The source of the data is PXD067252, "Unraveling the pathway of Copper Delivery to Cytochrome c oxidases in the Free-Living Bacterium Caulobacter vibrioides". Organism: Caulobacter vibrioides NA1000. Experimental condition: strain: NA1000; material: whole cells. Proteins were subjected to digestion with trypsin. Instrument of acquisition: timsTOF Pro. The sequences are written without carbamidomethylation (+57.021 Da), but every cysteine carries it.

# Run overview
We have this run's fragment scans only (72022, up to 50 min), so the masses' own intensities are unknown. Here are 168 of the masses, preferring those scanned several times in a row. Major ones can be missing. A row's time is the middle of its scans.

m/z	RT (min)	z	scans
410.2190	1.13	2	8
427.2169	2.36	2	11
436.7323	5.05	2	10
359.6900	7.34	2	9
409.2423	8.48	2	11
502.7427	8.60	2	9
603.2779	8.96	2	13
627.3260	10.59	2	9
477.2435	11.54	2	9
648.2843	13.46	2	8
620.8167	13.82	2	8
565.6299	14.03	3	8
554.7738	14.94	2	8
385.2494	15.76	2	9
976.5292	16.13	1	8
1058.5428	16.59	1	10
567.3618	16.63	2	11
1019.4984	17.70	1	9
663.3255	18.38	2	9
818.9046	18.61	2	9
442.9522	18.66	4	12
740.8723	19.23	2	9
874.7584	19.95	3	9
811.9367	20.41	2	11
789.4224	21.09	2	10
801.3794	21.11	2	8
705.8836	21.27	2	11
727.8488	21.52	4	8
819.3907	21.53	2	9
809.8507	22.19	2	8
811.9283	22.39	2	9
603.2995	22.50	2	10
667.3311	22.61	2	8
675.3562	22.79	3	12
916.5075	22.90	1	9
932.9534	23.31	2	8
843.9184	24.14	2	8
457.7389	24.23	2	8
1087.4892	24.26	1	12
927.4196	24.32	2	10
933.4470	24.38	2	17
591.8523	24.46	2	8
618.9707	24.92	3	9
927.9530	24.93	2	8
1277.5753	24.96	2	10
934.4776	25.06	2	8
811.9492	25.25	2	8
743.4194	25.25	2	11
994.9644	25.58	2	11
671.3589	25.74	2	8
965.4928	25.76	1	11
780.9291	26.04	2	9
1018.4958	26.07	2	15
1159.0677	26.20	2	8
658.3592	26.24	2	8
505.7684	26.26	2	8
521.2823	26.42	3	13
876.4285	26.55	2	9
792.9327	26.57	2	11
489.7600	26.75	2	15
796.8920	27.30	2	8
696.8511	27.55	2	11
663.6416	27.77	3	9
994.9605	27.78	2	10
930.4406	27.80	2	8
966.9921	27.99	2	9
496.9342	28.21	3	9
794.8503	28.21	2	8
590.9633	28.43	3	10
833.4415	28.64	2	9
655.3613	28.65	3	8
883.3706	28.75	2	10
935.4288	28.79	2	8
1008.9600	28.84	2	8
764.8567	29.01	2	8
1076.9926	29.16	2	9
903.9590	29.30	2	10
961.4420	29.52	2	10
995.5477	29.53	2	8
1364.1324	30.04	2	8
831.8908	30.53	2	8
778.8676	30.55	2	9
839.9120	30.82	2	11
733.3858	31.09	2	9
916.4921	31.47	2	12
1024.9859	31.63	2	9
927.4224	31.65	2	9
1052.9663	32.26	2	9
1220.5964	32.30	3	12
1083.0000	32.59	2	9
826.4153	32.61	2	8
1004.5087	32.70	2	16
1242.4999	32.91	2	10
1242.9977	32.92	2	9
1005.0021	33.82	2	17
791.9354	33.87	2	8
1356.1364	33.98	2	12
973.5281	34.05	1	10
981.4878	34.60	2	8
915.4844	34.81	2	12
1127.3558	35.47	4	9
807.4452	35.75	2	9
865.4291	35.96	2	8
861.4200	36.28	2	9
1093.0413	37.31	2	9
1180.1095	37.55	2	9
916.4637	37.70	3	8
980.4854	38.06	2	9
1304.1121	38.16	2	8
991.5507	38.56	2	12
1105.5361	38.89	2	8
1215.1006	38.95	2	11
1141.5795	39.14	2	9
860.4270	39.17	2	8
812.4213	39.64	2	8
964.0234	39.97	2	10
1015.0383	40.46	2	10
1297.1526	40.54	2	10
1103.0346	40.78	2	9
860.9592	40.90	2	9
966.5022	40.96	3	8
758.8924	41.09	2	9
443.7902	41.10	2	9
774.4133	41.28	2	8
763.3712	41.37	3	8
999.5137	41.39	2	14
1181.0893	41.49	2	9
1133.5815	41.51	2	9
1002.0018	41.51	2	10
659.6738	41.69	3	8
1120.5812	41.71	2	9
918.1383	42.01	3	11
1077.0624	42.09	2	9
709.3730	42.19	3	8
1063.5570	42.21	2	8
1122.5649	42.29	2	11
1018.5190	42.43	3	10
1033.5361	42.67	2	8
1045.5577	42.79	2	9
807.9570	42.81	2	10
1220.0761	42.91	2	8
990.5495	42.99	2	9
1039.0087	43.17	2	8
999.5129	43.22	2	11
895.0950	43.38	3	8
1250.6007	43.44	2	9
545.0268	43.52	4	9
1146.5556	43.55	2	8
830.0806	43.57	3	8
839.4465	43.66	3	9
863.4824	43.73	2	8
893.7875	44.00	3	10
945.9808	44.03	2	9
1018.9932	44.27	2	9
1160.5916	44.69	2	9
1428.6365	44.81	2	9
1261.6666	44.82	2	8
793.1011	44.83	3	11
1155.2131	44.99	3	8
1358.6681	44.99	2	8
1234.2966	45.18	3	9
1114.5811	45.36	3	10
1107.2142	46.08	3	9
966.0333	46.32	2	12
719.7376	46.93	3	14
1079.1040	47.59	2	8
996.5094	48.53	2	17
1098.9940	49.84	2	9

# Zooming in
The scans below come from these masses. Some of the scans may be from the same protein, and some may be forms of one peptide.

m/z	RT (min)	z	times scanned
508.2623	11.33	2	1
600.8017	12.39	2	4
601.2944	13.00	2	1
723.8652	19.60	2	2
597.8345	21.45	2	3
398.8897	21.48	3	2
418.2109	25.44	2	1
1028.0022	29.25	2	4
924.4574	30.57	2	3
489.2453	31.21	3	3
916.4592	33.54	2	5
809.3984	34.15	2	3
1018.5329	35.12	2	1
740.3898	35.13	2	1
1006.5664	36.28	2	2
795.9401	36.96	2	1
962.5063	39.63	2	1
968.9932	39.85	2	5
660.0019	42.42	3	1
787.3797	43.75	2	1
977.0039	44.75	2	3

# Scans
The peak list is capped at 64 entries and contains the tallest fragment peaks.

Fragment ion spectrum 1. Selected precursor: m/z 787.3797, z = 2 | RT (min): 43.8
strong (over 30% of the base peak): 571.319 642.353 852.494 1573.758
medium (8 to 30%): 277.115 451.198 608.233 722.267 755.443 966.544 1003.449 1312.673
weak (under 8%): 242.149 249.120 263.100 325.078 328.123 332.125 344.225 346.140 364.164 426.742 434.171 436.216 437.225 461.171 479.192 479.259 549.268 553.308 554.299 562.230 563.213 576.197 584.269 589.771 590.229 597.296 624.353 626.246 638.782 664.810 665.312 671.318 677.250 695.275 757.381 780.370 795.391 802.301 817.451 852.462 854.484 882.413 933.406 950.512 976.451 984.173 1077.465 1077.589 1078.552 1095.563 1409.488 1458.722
Assigned peaks:
m/z 571.319: y5
m/z 642.353: y6
m/z 755.443: y7
m/z 852.494: y8
m/z 426.742: y8(2+)
m/z 966.544: y9
m/z 1095.563: y10
m/z 1458.722: y13
m/z 263.100: b2
m/z 332.125: b3
m/z 479.192: b4
m/z 608.233: b5
m/z 722.267: b6
m/z 1003.449: b9
m/z 553.308: y5-H2O
m/z 554.299: y5-NH3
m/z 624.353: y6-H2O
m/z 1077.589: y10-H2O
m/z 1078.552: y10-NH3
m/z 590.229: b5-H2O
m/z 802.301: b7-NH3
m/z 451.198: a4
m/z 1573.758: p
m/z 277.115: internal FE
m/z 346.140: internal S(-h2o)FE
m/z 364.164: internal FS(-h2o)F
Best match: DFS(-h2o)FENPLAPDALR (prob. 0.85)
Protein: Protein-export protein SecB (secB, B8GW20)

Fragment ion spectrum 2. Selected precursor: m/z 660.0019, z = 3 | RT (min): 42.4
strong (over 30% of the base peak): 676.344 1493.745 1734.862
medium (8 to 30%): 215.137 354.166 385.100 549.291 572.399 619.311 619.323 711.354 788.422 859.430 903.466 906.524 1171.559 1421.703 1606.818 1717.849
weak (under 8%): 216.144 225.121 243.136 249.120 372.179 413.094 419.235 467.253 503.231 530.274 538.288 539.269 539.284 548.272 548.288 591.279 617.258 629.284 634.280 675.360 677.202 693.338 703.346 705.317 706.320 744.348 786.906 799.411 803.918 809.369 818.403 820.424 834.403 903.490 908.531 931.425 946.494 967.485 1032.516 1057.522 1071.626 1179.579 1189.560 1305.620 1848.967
Assigned peaks: nothing assigned
Best match: unknown

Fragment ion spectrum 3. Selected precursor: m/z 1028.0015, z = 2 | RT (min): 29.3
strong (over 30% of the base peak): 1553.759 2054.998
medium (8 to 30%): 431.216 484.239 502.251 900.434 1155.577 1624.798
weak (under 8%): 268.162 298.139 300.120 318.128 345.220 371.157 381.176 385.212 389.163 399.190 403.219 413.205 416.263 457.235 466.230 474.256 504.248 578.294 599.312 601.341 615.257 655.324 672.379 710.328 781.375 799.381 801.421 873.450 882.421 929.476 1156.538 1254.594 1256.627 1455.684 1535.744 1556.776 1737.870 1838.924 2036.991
Assigned peaks:
m/z 345.220: y3
m/z 416.263: y4
m/z 601.341: y6
m/z 672.379: y7
m/z 801.421: y8
m/z 929.476: y10
m/z 1155.577: y12
m/z 578.294: y12(2+)
m/z 1256.627: y13
m/z 1553.759: y16
m/z 1624.798: y17
m/z 1737.870: y18
m/z 1838.924: y19
m/z 318.128: b3
m/z 431.216: b4
m/z 502.251: b5
m/z 599.312: b6
m/z 799.381: b8
m/z 900.434: b9
m/z 1254.594: b13
m/z 655.324: y14-H2O(2+)
m/z 1535.744: y16-H2O
m/z 300.120: b3-H2O
m/z 413.205: b4-H2O
m/z 484.239: b5-H2O
m/z 710.328: b7-H2O
m/z 781.375: b8-H2O
m/z 882.421: b9-H2O
m/z 403.219: a4
m/z 474.256: a5
m/z 2054.998: p
m/z 298.139: internal APE
m/z 399.190: internal PEAT
Best match: TDTIAPEATPEGAEAGQAGIR (prob. 0.99)
Protein: Protein-export protein SecB (secB, B8GW20)

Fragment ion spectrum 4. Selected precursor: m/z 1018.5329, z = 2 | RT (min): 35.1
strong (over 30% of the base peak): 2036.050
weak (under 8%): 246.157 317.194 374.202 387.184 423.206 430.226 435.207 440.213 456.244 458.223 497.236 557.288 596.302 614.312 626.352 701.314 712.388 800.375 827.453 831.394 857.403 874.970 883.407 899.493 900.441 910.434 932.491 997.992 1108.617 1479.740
Assigned peaks:
m/z 246.157: y2
m/z 317.194: y3
m/z 827.453: y7
m/z 1108.617: y10
m/z 874.970: y18(2+)
m/z 932.491: y19(2+)
m/z 387.184: b4
m/z 458.223: b5
m/z 557.288: b6
m/z 614.312: b7
m/z 800.375: b9
m/z 857.403: b10
m/z 440.213: b5-H2O
m/z 596.302: b7-H2O
m/z 910.434: b11-H2O
m/z 430.226: a5
m/z 2036.050: p
Best match: TADVAVGGEGAPLAPIYHAAR (prob. 0.99)
Protein: Anhydro-N-acetylmuramic acid kinase (anmK, Q9A757)

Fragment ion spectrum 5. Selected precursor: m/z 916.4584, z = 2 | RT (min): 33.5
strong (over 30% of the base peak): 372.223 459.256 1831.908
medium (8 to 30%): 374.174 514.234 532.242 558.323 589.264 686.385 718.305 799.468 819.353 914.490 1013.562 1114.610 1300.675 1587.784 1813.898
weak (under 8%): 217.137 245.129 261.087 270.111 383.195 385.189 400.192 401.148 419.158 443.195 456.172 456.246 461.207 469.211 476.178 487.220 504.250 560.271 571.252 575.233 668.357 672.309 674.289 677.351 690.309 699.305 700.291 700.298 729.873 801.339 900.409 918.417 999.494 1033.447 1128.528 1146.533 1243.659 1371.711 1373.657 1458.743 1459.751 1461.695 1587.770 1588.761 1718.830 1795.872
Assigned peaks:
m/z 372.223: y3
m/z 459.256: y4
m/z 558.323: y5
m/z 686.385: y6
m/z 799.468: y7
m/z 914.490: y8
m/z 1013.562: y9
m/z 1114.610: y10
m/z 1243.659: y11
m/z 1300.675: y12
m/z 1371.711: y13
m/z 1458.743: y14
m/z 729.873: y14(2+)
m/z 1587.784: y15
m/z 1718.830: y16
m/z 245.129: b2
m/z 374.174: b3
m/z 461.207: b4
m/z 532.242: b5
m/z 589.264: b6
m/z 718.305: b7
m/z 819.353: b8
m/z 918.417: b9
m/z 1033.447: b10
m/z 1146.533: b11
m/z 1373.657: b13
m/z 677.351: y13-H2O(2+)
m/z 443.195: b4-H2O
m/z 514.234: b5-H2O
m/z 571.252: b6-H2O
m/z 700.298: b7-H2O
m/z 801.339: b8-H2O
m/z 900.409: b9-H2O
m/z 1128.528: b11-H2O
m/z 217.137: a2
m/z 504.250: a5
m/z 690.309: a7
m/z 1831.908: p
m/z 419.158: internal MESA
m/z 456.246: internal VDLQ
Best match: LMESAGETVDLQVSPQK (prob. 0.99)
Protein: Beta sliding clamp (dnaN, B8GXP6)

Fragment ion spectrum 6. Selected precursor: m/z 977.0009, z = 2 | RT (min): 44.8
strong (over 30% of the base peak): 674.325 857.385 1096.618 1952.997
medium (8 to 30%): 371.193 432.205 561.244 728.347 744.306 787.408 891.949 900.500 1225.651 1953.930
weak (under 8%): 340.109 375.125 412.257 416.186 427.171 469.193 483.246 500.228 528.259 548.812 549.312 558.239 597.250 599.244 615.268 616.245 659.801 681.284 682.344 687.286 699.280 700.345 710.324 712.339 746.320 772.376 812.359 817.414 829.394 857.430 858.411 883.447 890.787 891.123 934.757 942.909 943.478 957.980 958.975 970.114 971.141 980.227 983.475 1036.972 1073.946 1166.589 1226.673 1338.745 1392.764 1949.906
Assigned peaks:
m/z 432.205: y3
m/z 561.244: y4
m/z 674.325: y5
m/z 787.408: y6
m/z 900.500: y7
m/z 1096.618: y9
m/z 548.812: y9(2+)
m/z 1225.651: y10
m/z 1338.745: y11
m/z 891.949: y15(2+)
m/z 371.193: b4
m/z 500.228: b5
m/z 615.268: b6
m/z 728.347: b7
m/z 857.385: b8
m/z 1166.589: b11
m/z 1392.764: b13
m/z 883.447: y15-NH3(2+)
m/z 597.250: b6-H2O
m/z 710.324: b7-H2O
m/z 829.394: a8
m/z 1952.997: p
m/z 549.312: y9(2+) iso1
Best match: GIAEEDLEPVLLIECPR (prob. 0.99)
Protein: Protein-export protein SecB (secB, B8GW20)

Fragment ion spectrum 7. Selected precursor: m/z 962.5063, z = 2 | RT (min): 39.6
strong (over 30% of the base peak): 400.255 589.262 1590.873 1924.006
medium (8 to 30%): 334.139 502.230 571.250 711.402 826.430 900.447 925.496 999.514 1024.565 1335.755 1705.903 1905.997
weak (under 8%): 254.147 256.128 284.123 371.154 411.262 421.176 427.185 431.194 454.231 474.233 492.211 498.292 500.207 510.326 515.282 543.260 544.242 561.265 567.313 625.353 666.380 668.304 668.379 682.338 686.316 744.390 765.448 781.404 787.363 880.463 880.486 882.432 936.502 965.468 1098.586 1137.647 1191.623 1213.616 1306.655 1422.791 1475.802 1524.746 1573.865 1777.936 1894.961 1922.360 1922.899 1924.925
Assigned peaks:
m/z 400.255: y4
m/z 515.282: y5
m/z 711.402: y7
m/z 826.430: y8
m/z 925.496: y9
m/z 1024.565: y10
m/z 1137.647: y11
m/z 1335.755: y13
m/z 668.379: y13(2+)
m/z 1422.791: y14
m/z 1590.873: y16
m/z 1705.903: y17
m/z 334.139: b3
m/z 431.194: b4
m/z 502.230: b5
m/z 589.262: b6
m/z 686.316: b7
m/z 787.363: b8
m/z 900.447: b9
m/z 999.514: b10
m/z 1098.586: b11
m/z 1213.616: b12
m/z 1524.746: b15
m/z 1475.802: y15-H2O
m/z 1573.865: y16-NH3
m/z 880.463: y18-NH3(2+)
m/z 571.250: b6-H2O
m/z 668.304: b7-H2O
m/z 882.432: b9-H2O
m/z 474.233: a5
m/z 561.265: a6
m/z 1924.006: p
m/z 256.128: internal PAS
m/z 284.123: internal ADP
m/z 371.154: internal DPAS
m/z 411.262: internal PTLV
m/z 427.185: internal DPVD
m/z 454.231: internal PASPT
m/z 510.326: internal PTLVV
m/z 567.313: internal PASPTL
m/z 625.353: internal PTLVVD
Best match: FADPASPTLVVDPVDPGVK (prob. 0.99)
Protein: Beta sliding clamp (dnaN, B8GXP6)

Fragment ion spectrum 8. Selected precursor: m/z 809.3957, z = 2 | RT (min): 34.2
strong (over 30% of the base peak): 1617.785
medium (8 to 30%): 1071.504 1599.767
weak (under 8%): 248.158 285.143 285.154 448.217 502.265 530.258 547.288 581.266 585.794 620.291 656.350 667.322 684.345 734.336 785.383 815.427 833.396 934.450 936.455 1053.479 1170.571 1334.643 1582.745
Assigned peaks:
m/z 248.158: y2
m/z 620.291: y6
m/z 734.336: y7
m/z 833.396: y8
m/z 934.450: y9
m/z 1071.504: y10
m/z 1170.571: y11
m/z 585.794: y11(2+)
m/z 667.322: y12(2+)
m/z 285.154: b3
m/z 448.217: b4
m/z 547.288: b5
m/z 684.345: b6
m/z 785.383: b7
m/z 1053.479: y10-H2O
m/z 530.258: b5-NH3
m/z 656.350: a6
m/z 1617.785: p
Best match: NGLYVHTVNEGGETK (prob. 0.99)
Protein: Beta sliding clamp (dnaN, B8GXP6)

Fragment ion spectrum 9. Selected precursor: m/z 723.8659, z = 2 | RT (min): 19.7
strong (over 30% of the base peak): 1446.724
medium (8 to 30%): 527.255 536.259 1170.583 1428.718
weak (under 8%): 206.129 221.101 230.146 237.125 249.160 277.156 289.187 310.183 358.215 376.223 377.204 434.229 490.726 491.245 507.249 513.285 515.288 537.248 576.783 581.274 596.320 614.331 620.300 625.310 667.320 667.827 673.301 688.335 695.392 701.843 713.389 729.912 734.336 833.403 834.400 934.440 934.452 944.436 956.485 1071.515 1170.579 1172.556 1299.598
Compared with scan 8, the neutral mass is about 171.06 Da lighter. Recurring here: scan 8's y6, y7, y8, y9, y10, y11 and y12(2+). Moved by the same mass: scan 8's b4 to 277.156 (b2 here), b5 to 376.223 (b3 here), b6 to 513.285 (b4 here), b7 to 614.331 (b5 here).
Assigned peaks:
m/z 377.204: y3
m/z 434.229: y4
m/z 491.245: y5
m/z 620.300: y6
m/z 734.336: y7
m/z 833.403: y8
m/z 934.452: y9
m/z 1071.515: y10
m/z 536.259: y10(2+)
m/z 1170.579: y11
m/z 667.320: y12(2+)
m/z 277.156: b2
m/z 376.223: b3
m/z 513.285: b4
m/z 614.331: b5
m/z 713.389: b6
m/z 956.485: b8
m/z 507.249: b9(2+)
m/z 230.146: y2-H2O
m/z 576.783: y11-H2O(2+)
m/z 358.215: b3-H2O
m/z 596.320: b5-H2O
m/z 695.392: b6-H2O
m/z 527.255: b10-NH3(2+)
m/z 249.160: a2
m/z 1446.724: p
m/z 834.400: y8 iso1
Best match: LYVHTVNEGGETK (prob. 0.99)
Protein: Beta sliding clamp (dnaN, B8GXP6)

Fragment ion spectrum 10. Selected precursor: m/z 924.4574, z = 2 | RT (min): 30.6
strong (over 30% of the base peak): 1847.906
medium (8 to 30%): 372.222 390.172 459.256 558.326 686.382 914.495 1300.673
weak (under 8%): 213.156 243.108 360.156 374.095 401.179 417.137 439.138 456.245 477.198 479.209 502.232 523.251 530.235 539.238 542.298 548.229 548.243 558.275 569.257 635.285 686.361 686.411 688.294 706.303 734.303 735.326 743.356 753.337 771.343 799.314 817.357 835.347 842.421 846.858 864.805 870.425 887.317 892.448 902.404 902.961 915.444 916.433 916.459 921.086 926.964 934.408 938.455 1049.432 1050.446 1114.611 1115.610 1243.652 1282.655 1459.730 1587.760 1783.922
Against scan 5, the neutral mass is about 16.00 Da heavier. Shared peaks include scan 5's y4, y5, y6, y8, y10, y11, y12 and y15. Shifted by that mass: that scan's b3 to 390.172, b4 to 477.198, b5 to 548.243, b7 to 734.303, b8 to 835.347.
Assigned peaks:
m/z 372.222: y3
m/z 459.256: y4
m/z 558.326: y5
m/z 686.382: y6
m/z 914.495: y8
m/z 1114.611: y10
m/z 1243.652: y11
m/z 1300.673: y12
m/z 686.361: y13(2+)
m/z 1587.760: y15
m/z 390.172: b3
m/z 477.198: b4
m/z 548.243: b5
m/z 734.303: b7
m/z 835.347: b8
m/z 934.408: b9
m/z 1049.432: b10
m/z 1282.655: y12-H2O
m/z 530.235: b5-H2O
m/z 870.425: b9-CH4SO
m/z 706.303: a7
m/z 915.444: p-H2O(2+)
m/z 1847.906: p
m/z 456.245: internal VDLQ
Best match: LM(ox)ESAGETVDLQVSPQK (prob. 0.99)
Protein: Beta sliding clamp (dnaN, B8GXP6)

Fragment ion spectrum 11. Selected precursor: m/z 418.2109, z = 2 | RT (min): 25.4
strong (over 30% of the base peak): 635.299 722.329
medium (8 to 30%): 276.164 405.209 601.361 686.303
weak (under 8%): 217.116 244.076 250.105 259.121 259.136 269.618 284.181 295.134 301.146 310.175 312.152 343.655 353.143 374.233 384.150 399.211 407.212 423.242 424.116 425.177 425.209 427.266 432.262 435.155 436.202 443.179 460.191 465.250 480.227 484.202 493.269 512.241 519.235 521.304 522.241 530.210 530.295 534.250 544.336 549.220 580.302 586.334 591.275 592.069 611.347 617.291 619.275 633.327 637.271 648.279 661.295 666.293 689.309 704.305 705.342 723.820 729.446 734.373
Assigned peaks:
m/z 276.164: y2
m/z 405.209: y3
m/z 534.250: y4
m/z 635.299: y5
m/z 722.329: y6
m/z 661.295: b6
m/z 259.136: y2-NH3
m/z 259.121: y4-NH3(2+)
m/z 617.291: y5-H2O
Best match: ISTEETR (prob. 0.99)
Protein: Beta sliding clamp (dnaN, B8GXP6)

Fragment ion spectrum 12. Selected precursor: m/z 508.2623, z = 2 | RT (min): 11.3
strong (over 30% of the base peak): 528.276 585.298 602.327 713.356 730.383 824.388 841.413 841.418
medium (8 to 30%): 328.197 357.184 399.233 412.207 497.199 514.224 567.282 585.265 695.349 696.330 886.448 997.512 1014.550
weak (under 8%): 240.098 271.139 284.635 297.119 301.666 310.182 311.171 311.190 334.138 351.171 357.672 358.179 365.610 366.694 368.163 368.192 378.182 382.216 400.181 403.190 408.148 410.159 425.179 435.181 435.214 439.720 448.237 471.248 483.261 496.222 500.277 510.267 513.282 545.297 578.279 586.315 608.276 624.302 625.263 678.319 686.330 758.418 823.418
Assigned peaks:
m/z 328.197: b3
m/z 399.233: b4
m/z 528.276: b5
m/z 585.298: b6
m/z 713.356: b7
m/z 357.184: b7(2+)
m/z 841.418: b8
m/z 311.171: b3-NH3
m/z 510.267: b5-H2O
m/z 567.282: b6-H2O
m/z 695.349: b7-H2O
m/z 696.330: b7-NH3
m/z 824.388: b8-NH3
m/z 412.207: b8-H2O(2+)
m/z 271.139: internal AQA
m/z 400.181: internal AQAE
Best match: KAQAEGQQVG (prob. 0.99)
Protein: Protein-export protein SecB (secB, B8GW20)

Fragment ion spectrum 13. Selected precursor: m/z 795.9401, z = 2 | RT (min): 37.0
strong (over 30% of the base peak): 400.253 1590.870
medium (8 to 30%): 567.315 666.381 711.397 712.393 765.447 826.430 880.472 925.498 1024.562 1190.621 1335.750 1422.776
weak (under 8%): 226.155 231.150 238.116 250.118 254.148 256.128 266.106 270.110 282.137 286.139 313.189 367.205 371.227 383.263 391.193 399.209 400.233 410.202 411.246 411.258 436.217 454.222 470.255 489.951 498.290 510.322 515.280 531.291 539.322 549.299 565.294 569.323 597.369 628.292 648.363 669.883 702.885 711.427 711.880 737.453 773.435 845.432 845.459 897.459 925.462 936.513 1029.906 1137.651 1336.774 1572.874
Compared with scan 7, the neutral mass is about 333.13 Da lighter. Recurring here: that scan's y5, y7, y8, y9, y10, y11, y13 and y14. Shifted by that mass: scan 7's b6 to 256.128 (b3 here), b8 to 454.222 (b5 here), b9 to 567.315 (b6 here), b10 to 666.381 (b7 here), b11 to 765.447 (b8 here).
Assigned peaks:
m/z 400.253: y4
m/z 515.280: y5
m/z 711.397: y7
m/z 826.430: y8
m/z 925.498: y9
m/z 1024.562: y10
m/z 1137.651: y11
m/z 569.323: y11(2+)
m/z 1335.750: y13
m/z 1422.776: y14
m/z 256.128: b3
m/z 454.222: b5
m/z 567.315: b6
m/z 666.381: b7
m/z 765.447: b8
m/z 880.472: b9
m/z 702.885: y14-H2O(2+)
m/z 238.116: b3-H2O
m/z 436.217: b5-H2O
m/z 549.299: b6-H2O
m/z 648.363: b7-H2O
m/z 737.453: a8
m/z 1590.870: p
m/z 254.148: internal PGV
m/z 286.139: internal SPT
m/z 411.258: internal PTLV
m/z 565.294: internal PVDPGV
Best match: PASPTLVVDPVDPGVK (prob. 0.99)
Protein: Beta sliding clamp (dnaN, B8GXP6)

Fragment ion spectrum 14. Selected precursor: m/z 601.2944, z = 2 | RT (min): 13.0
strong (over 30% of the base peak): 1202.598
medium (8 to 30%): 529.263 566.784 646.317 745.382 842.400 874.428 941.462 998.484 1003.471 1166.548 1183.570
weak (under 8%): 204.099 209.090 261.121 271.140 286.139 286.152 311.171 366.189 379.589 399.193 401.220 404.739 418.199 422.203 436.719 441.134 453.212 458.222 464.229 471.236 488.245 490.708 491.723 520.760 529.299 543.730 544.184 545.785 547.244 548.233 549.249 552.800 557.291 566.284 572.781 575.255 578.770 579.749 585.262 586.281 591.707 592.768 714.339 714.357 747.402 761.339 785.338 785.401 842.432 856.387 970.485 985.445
Assigned peaks:
m/z 204.099: y2
m/z 261.121: y3
m/z 488.245: y5
m/z 529.263: b5
m/z 586.281: b6
m/z 714.339: b7
m/z 842.400: b8
m/z 941.462: b9
m/z 471.236: b9(2+)
m/z 998.484: b10
m/z 785.338: y8-NH3
m/z 856.387: y9-NH3
m/z 311.171: b3-H2O
m/z 271.140: internal VGN
Best match: KAQ(deam)AEGQQVGNA (prob. 0.85)
Protein: Protein-export protein SecB (secB, B8GW20)

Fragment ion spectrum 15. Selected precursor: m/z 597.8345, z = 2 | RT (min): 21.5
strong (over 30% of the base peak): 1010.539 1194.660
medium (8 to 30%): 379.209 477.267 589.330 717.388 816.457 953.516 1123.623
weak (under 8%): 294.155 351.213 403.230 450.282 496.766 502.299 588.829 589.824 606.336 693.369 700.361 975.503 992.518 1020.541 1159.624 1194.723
Assigned peaks:
m/z 403.230: y3
m/z 502.299: y4
m/z 589.330: y5
m/z 717.388: y6
m/z 816.457: y7
m/z 953.516: y8
m/z 477.267: y8(2+)
m/z 1010.539: y9
m/z 1123.623: y10
m/z 379.209: b4
m/z 606.336: b6
m/z 693.369: b7
m/z 1020.541: b10
m/z 700.361: y6-NH3
m/z 496.766: y9-H2O(2+)
m/z 351.213: a4
m/z 588.829: p-H2O(2+)
m/z 1194.660: p
m/z 294.155: internal GHV
Best match: ALGHVQSVVER (prob. 0.99)
Protein: Beta sliding clamp (dnaN, B8GXP6)

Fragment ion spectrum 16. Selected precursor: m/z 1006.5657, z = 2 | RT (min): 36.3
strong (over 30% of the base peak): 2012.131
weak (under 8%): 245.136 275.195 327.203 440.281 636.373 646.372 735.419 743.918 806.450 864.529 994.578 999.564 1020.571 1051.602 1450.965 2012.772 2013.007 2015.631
Assigned peaks:
m/z 864.529: y8
m/z 327.203: b3
m/z 440.281: b4
m/z 735.419: b7
m/z 806.450: b8
m/z 646.372: b6-H2O
m/z 2012.131: p
Best match: NIVLSHAAGVGEPSPVPVIR (prob. 0.90)
Protein: Histidine ammonia-lyase (hutH, B8H2S1)

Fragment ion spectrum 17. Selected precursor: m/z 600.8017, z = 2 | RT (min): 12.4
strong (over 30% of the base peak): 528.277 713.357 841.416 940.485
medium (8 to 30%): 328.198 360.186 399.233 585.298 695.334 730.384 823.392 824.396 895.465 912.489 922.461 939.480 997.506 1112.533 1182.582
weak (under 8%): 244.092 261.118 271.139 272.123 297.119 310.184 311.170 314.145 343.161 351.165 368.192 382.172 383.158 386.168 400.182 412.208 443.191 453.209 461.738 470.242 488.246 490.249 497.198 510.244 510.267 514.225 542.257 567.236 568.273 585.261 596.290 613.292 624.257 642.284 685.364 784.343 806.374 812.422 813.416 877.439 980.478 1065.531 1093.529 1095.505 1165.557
Compared with scan 14, the neutral mass is about 0.99 Da lighter. The peaks in common include scan 14's y3 and y5. Moved by the same mass: that scan's b5 to 528.277, b6 to 585.298, b7 to 713.357, b8 to 841.416, b9 to 940.485.
Assigned peaks:
m/z 261.118: y3
m/z 360.186: y4
m/z 488.246: y5
m/z 328.198: b3
m/z 399.233: b4
m/z 528.277: b5
m/z 585.298: b6
m/z 713.357: b7
m/z 841.416: b8
m/z 940.485: b9
m/z 997.506: b10
m/z 244.092: y3-NH3
m/z 343.161: y4-NH3
m/z 310.184: b3-H2O
m/z 311.170: b3-NH3
m/z 510.267: b5-H2O
m/z 568.273: b6-NH3
m/z 824.396: b8-NH3
m/z 412.208: b8-H2O(2+)
m/z 461.738: b9-H2O(2+)
m/z 980.478: b10-NH3
m/z 490.249: b10-H2O(2+)
m/z 1093.529: b11-H2O
m/z 685.364: a7
m/z 813.416: a8
m/z 912.489: a9
m/z 271.139: internal AQA
m/z 314.145: internal GQQ
m/z 386.168: internal QAEG
m/z 400.182: internal AQAE
m/z 443.191: internal EGQQ
Best match: KAQAEGQQVGNA (prob. 0.99)
Protein: Protein-export protein SecB (secB, B8GW20)

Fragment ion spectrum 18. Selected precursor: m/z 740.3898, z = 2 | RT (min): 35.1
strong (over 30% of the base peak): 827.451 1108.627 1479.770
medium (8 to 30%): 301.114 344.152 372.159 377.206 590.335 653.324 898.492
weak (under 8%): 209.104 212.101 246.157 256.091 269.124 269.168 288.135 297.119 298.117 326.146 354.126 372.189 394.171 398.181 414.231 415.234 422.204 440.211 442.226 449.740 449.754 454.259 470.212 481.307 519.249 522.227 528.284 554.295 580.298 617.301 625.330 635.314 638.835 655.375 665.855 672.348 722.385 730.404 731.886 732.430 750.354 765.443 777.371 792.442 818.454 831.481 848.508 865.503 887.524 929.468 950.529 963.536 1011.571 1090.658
Relative to scan 4, the neutral mass is about 556.29 Da lighter. Recurring here: that scan's y2, y7 and y10. Moved by the same mass: scan 4's b10 to 301.114 (b4 here).
Assigned peaks:
m/z 246.157: y2
m/z 454.259: y4
m/z 730.404: y6
m/z 827.451: y7
m/z 414.231: y7(2+)
m/z 898.492: y8
m/z 449.754: y8(2+)
m/z 1011.571: y9
m/z 1108.627: y10
m/z 590.335: y11(2+)
m/z 301.114: b4
m/z 372.159: b5
m/z 653.324: b8
m/z 635.314: b8-H2O
m/z 625.330: a8
m/z 731.886: p-NH3(2+)
m/z 1479.770: p
m/z 209.104: internal HA
Best match: GGEGAPLAPIYHAAR (prob. 0.99)
Protein: Anhydro-N-acetylmuramic acid kinase (anmK, Q9A757)

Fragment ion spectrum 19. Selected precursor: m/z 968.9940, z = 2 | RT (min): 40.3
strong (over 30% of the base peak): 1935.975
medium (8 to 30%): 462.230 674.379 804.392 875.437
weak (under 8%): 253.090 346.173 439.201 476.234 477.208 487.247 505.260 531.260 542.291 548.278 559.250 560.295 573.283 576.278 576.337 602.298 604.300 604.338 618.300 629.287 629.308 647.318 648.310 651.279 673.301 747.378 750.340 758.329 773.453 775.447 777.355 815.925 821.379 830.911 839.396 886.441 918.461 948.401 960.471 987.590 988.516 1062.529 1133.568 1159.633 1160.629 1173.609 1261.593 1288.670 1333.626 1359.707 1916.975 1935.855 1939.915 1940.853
Assigned peaks:
m/z 747.378: y6
m/z 804.392: y7
m/z 875.437: y8
m/z 988.516: y9
m/z 1173.609: y11
m/z 1333.626: y12
m/z 830.911: y15(2+)
m/z 505.260: b4
m/z 604.338: b5
m/z 821.379: b7
m/z 1062.529: b9
m/z 1133.568: b10
m/z 487.247: b4-H2O
m/z 576.337: a5
m/z 960.471: p-NH3(2+)
Best match: YLLDVCGQIAGPQAEFR (prob. 0.90)
Protein: Beta sliding clamp (dnaN, B8GXP6)
Apparently also in the isolation window: TGFGNVAEGDTLVLVGETR/2 at m/z 967.99, with y4 462.230, b5 477.208, b6 576.278, b7 647.318, y6 674.379, y7 773.453, b10 948.401, y11 1159.633, y12 1288.670, y13 1359.707

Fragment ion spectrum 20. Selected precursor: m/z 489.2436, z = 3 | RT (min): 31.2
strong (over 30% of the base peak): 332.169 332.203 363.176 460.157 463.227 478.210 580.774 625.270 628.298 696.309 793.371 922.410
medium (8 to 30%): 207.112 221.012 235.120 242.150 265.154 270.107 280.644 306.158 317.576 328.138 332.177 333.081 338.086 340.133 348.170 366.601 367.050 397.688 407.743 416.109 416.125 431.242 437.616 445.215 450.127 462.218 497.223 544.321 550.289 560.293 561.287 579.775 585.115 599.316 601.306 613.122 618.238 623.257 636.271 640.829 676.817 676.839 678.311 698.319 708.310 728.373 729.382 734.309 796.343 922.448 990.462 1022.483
Assigned peaks:
m/z 306.158: y2
m/z 363.176: y3
m/z 478.210: y4
m/z 625.270: y5
m/z 696.309: y6
m/z 793.371: y7
m/z 922.410: y8
m/z 579.775: y10(2+)
m/z 628.298: y11(2+)
m/z 676.817: y12(2+)
m/z 544.321: b5
m/z 678.311: y6-H2O
m/z 332.169: internal PPH
m/z 463.227: internal PHVE
Best match: LPPHVEPAFDGMR (prob. 0.99)
Protein: Metal-dependent hydrolase (CCNA_01897, A0A0H3C7N9)

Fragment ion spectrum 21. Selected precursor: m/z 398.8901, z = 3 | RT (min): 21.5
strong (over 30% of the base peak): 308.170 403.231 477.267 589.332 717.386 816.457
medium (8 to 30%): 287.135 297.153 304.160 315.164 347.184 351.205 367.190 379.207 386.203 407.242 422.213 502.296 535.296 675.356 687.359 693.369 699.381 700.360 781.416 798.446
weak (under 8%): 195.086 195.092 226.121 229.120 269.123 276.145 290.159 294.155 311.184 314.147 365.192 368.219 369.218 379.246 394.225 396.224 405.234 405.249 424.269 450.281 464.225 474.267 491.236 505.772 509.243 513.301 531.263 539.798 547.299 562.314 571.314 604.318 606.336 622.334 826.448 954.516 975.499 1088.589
The same neutral mass as scan 15, at another charge and at about the same time. The peaks in common include scan 15's b6, b7, y3, y4, y5, y6, y7 and y8(2+).
Assigned peaks:
m/z 304.160: y2
m/z 403.231: y3
m/z 502.296: y4
m/z 589.332: y5
m/z 717.386: y6
m/z 816.457: y7
m/z 477.267: y8(2+)
m/z 505.772: y9(2+)
m/z 562.314: y10(2+)
m/z 379.207: b4
m/z 606.336: b6
m/z 693.369: b7
m/z 347.184: b7(2+)
m/z 287.135: y2-NH3
m/z 386.203: y3-NH3
m/z 571.314: y5-H2O
m/z 699.381: y6-H2O
m/z 700.360: y6-NH3
m/z 798.446: y7-H2O
m/z 675.356: b7-H2O
m/z 195.086: internal GH
m/z 229.120: internal VE
m/z 294.155: internal GHV
m/z 297.153: internal VQS-H2O
m/z 308.170: internal LGH
m/z 315.164: internal VQS
m/z 365.192: internal HVQ
m/z 407.242: internal LGHV
m/z 422.213: internal GHVQ
Best match: ALGHVQSVVER (prob. 0.99)
Protein: Beta sliding clamp (dnaN, B8GXP6)

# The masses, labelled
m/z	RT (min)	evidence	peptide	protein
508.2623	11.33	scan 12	KAQAEGQQVG	secB
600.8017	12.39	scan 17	KAQAEGQQVGNA	secB
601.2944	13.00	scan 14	KAQ(deam)AEGQQVGNA	secB
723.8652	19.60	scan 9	LYVHTVNEGGETK	dnaN
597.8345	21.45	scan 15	ALGHVQSVVER	dnaN
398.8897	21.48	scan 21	ALGHVQSVVER	dnaN
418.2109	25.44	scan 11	ISTEETR	dnaN
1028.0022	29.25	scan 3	TDTIAPEATPEGAEAGQAGIR	secB
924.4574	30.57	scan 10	LM(ox)ESAGETVDLQVSPQK	dnaN
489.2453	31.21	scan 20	LPPHVEPAFDGMR	Metal-dependent hydrolase (A0A0H3C7N9)
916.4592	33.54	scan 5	LMESAGETVDLQVSPQK	dnaN
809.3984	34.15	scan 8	NGLYVHTVNEGGETK	dnaN
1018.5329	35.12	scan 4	TADVAVGGEGAPLAPIYHAAR	anmK
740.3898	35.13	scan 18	GGEGAPLAPIYHAAR	anmK
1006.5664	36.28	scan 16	NIVLSHAAGVGEPSPVPVIR	hutH
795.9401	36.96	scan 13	PASPTLVVDPVDPGVK	dnaN
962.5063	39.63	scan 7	FADPASPTLVVDPVDPGVK	dnaN
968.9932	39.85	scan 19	YLLDVCGQIAGPQAEFR	dnaN
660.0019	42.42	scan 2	not assigned	-
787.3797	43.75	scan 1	DFS(-h2o)FENPLAPDALR	secB
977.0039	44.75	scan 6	GIAEEDLEPVLLIECPR	secB

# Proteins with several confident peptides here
- Scans 1, 3, 6, 12, 14 and 17: 5 peptides of Protein-export protein SecB (secB, B8GW20). These scans cover residues 2-22, 30-43, 99-115 and 152-163 of its 163 residues.
- Scans 4 and 18: 2 peptides of Anhydro-N-acetylmuramic acid kinase (anmK, Q9A757). These scans cover residues 141-161 of its 371 residues.
- Scans 5, 7, 8, 9, 10, 11, 13, 15, 19 and 21: 8 peptides of Beta sliding clamp (dnaN, B8GXP6). These scans cover residues 13-23, 147-153, 157-171, 212-228 and 329-364 of its 372 residues.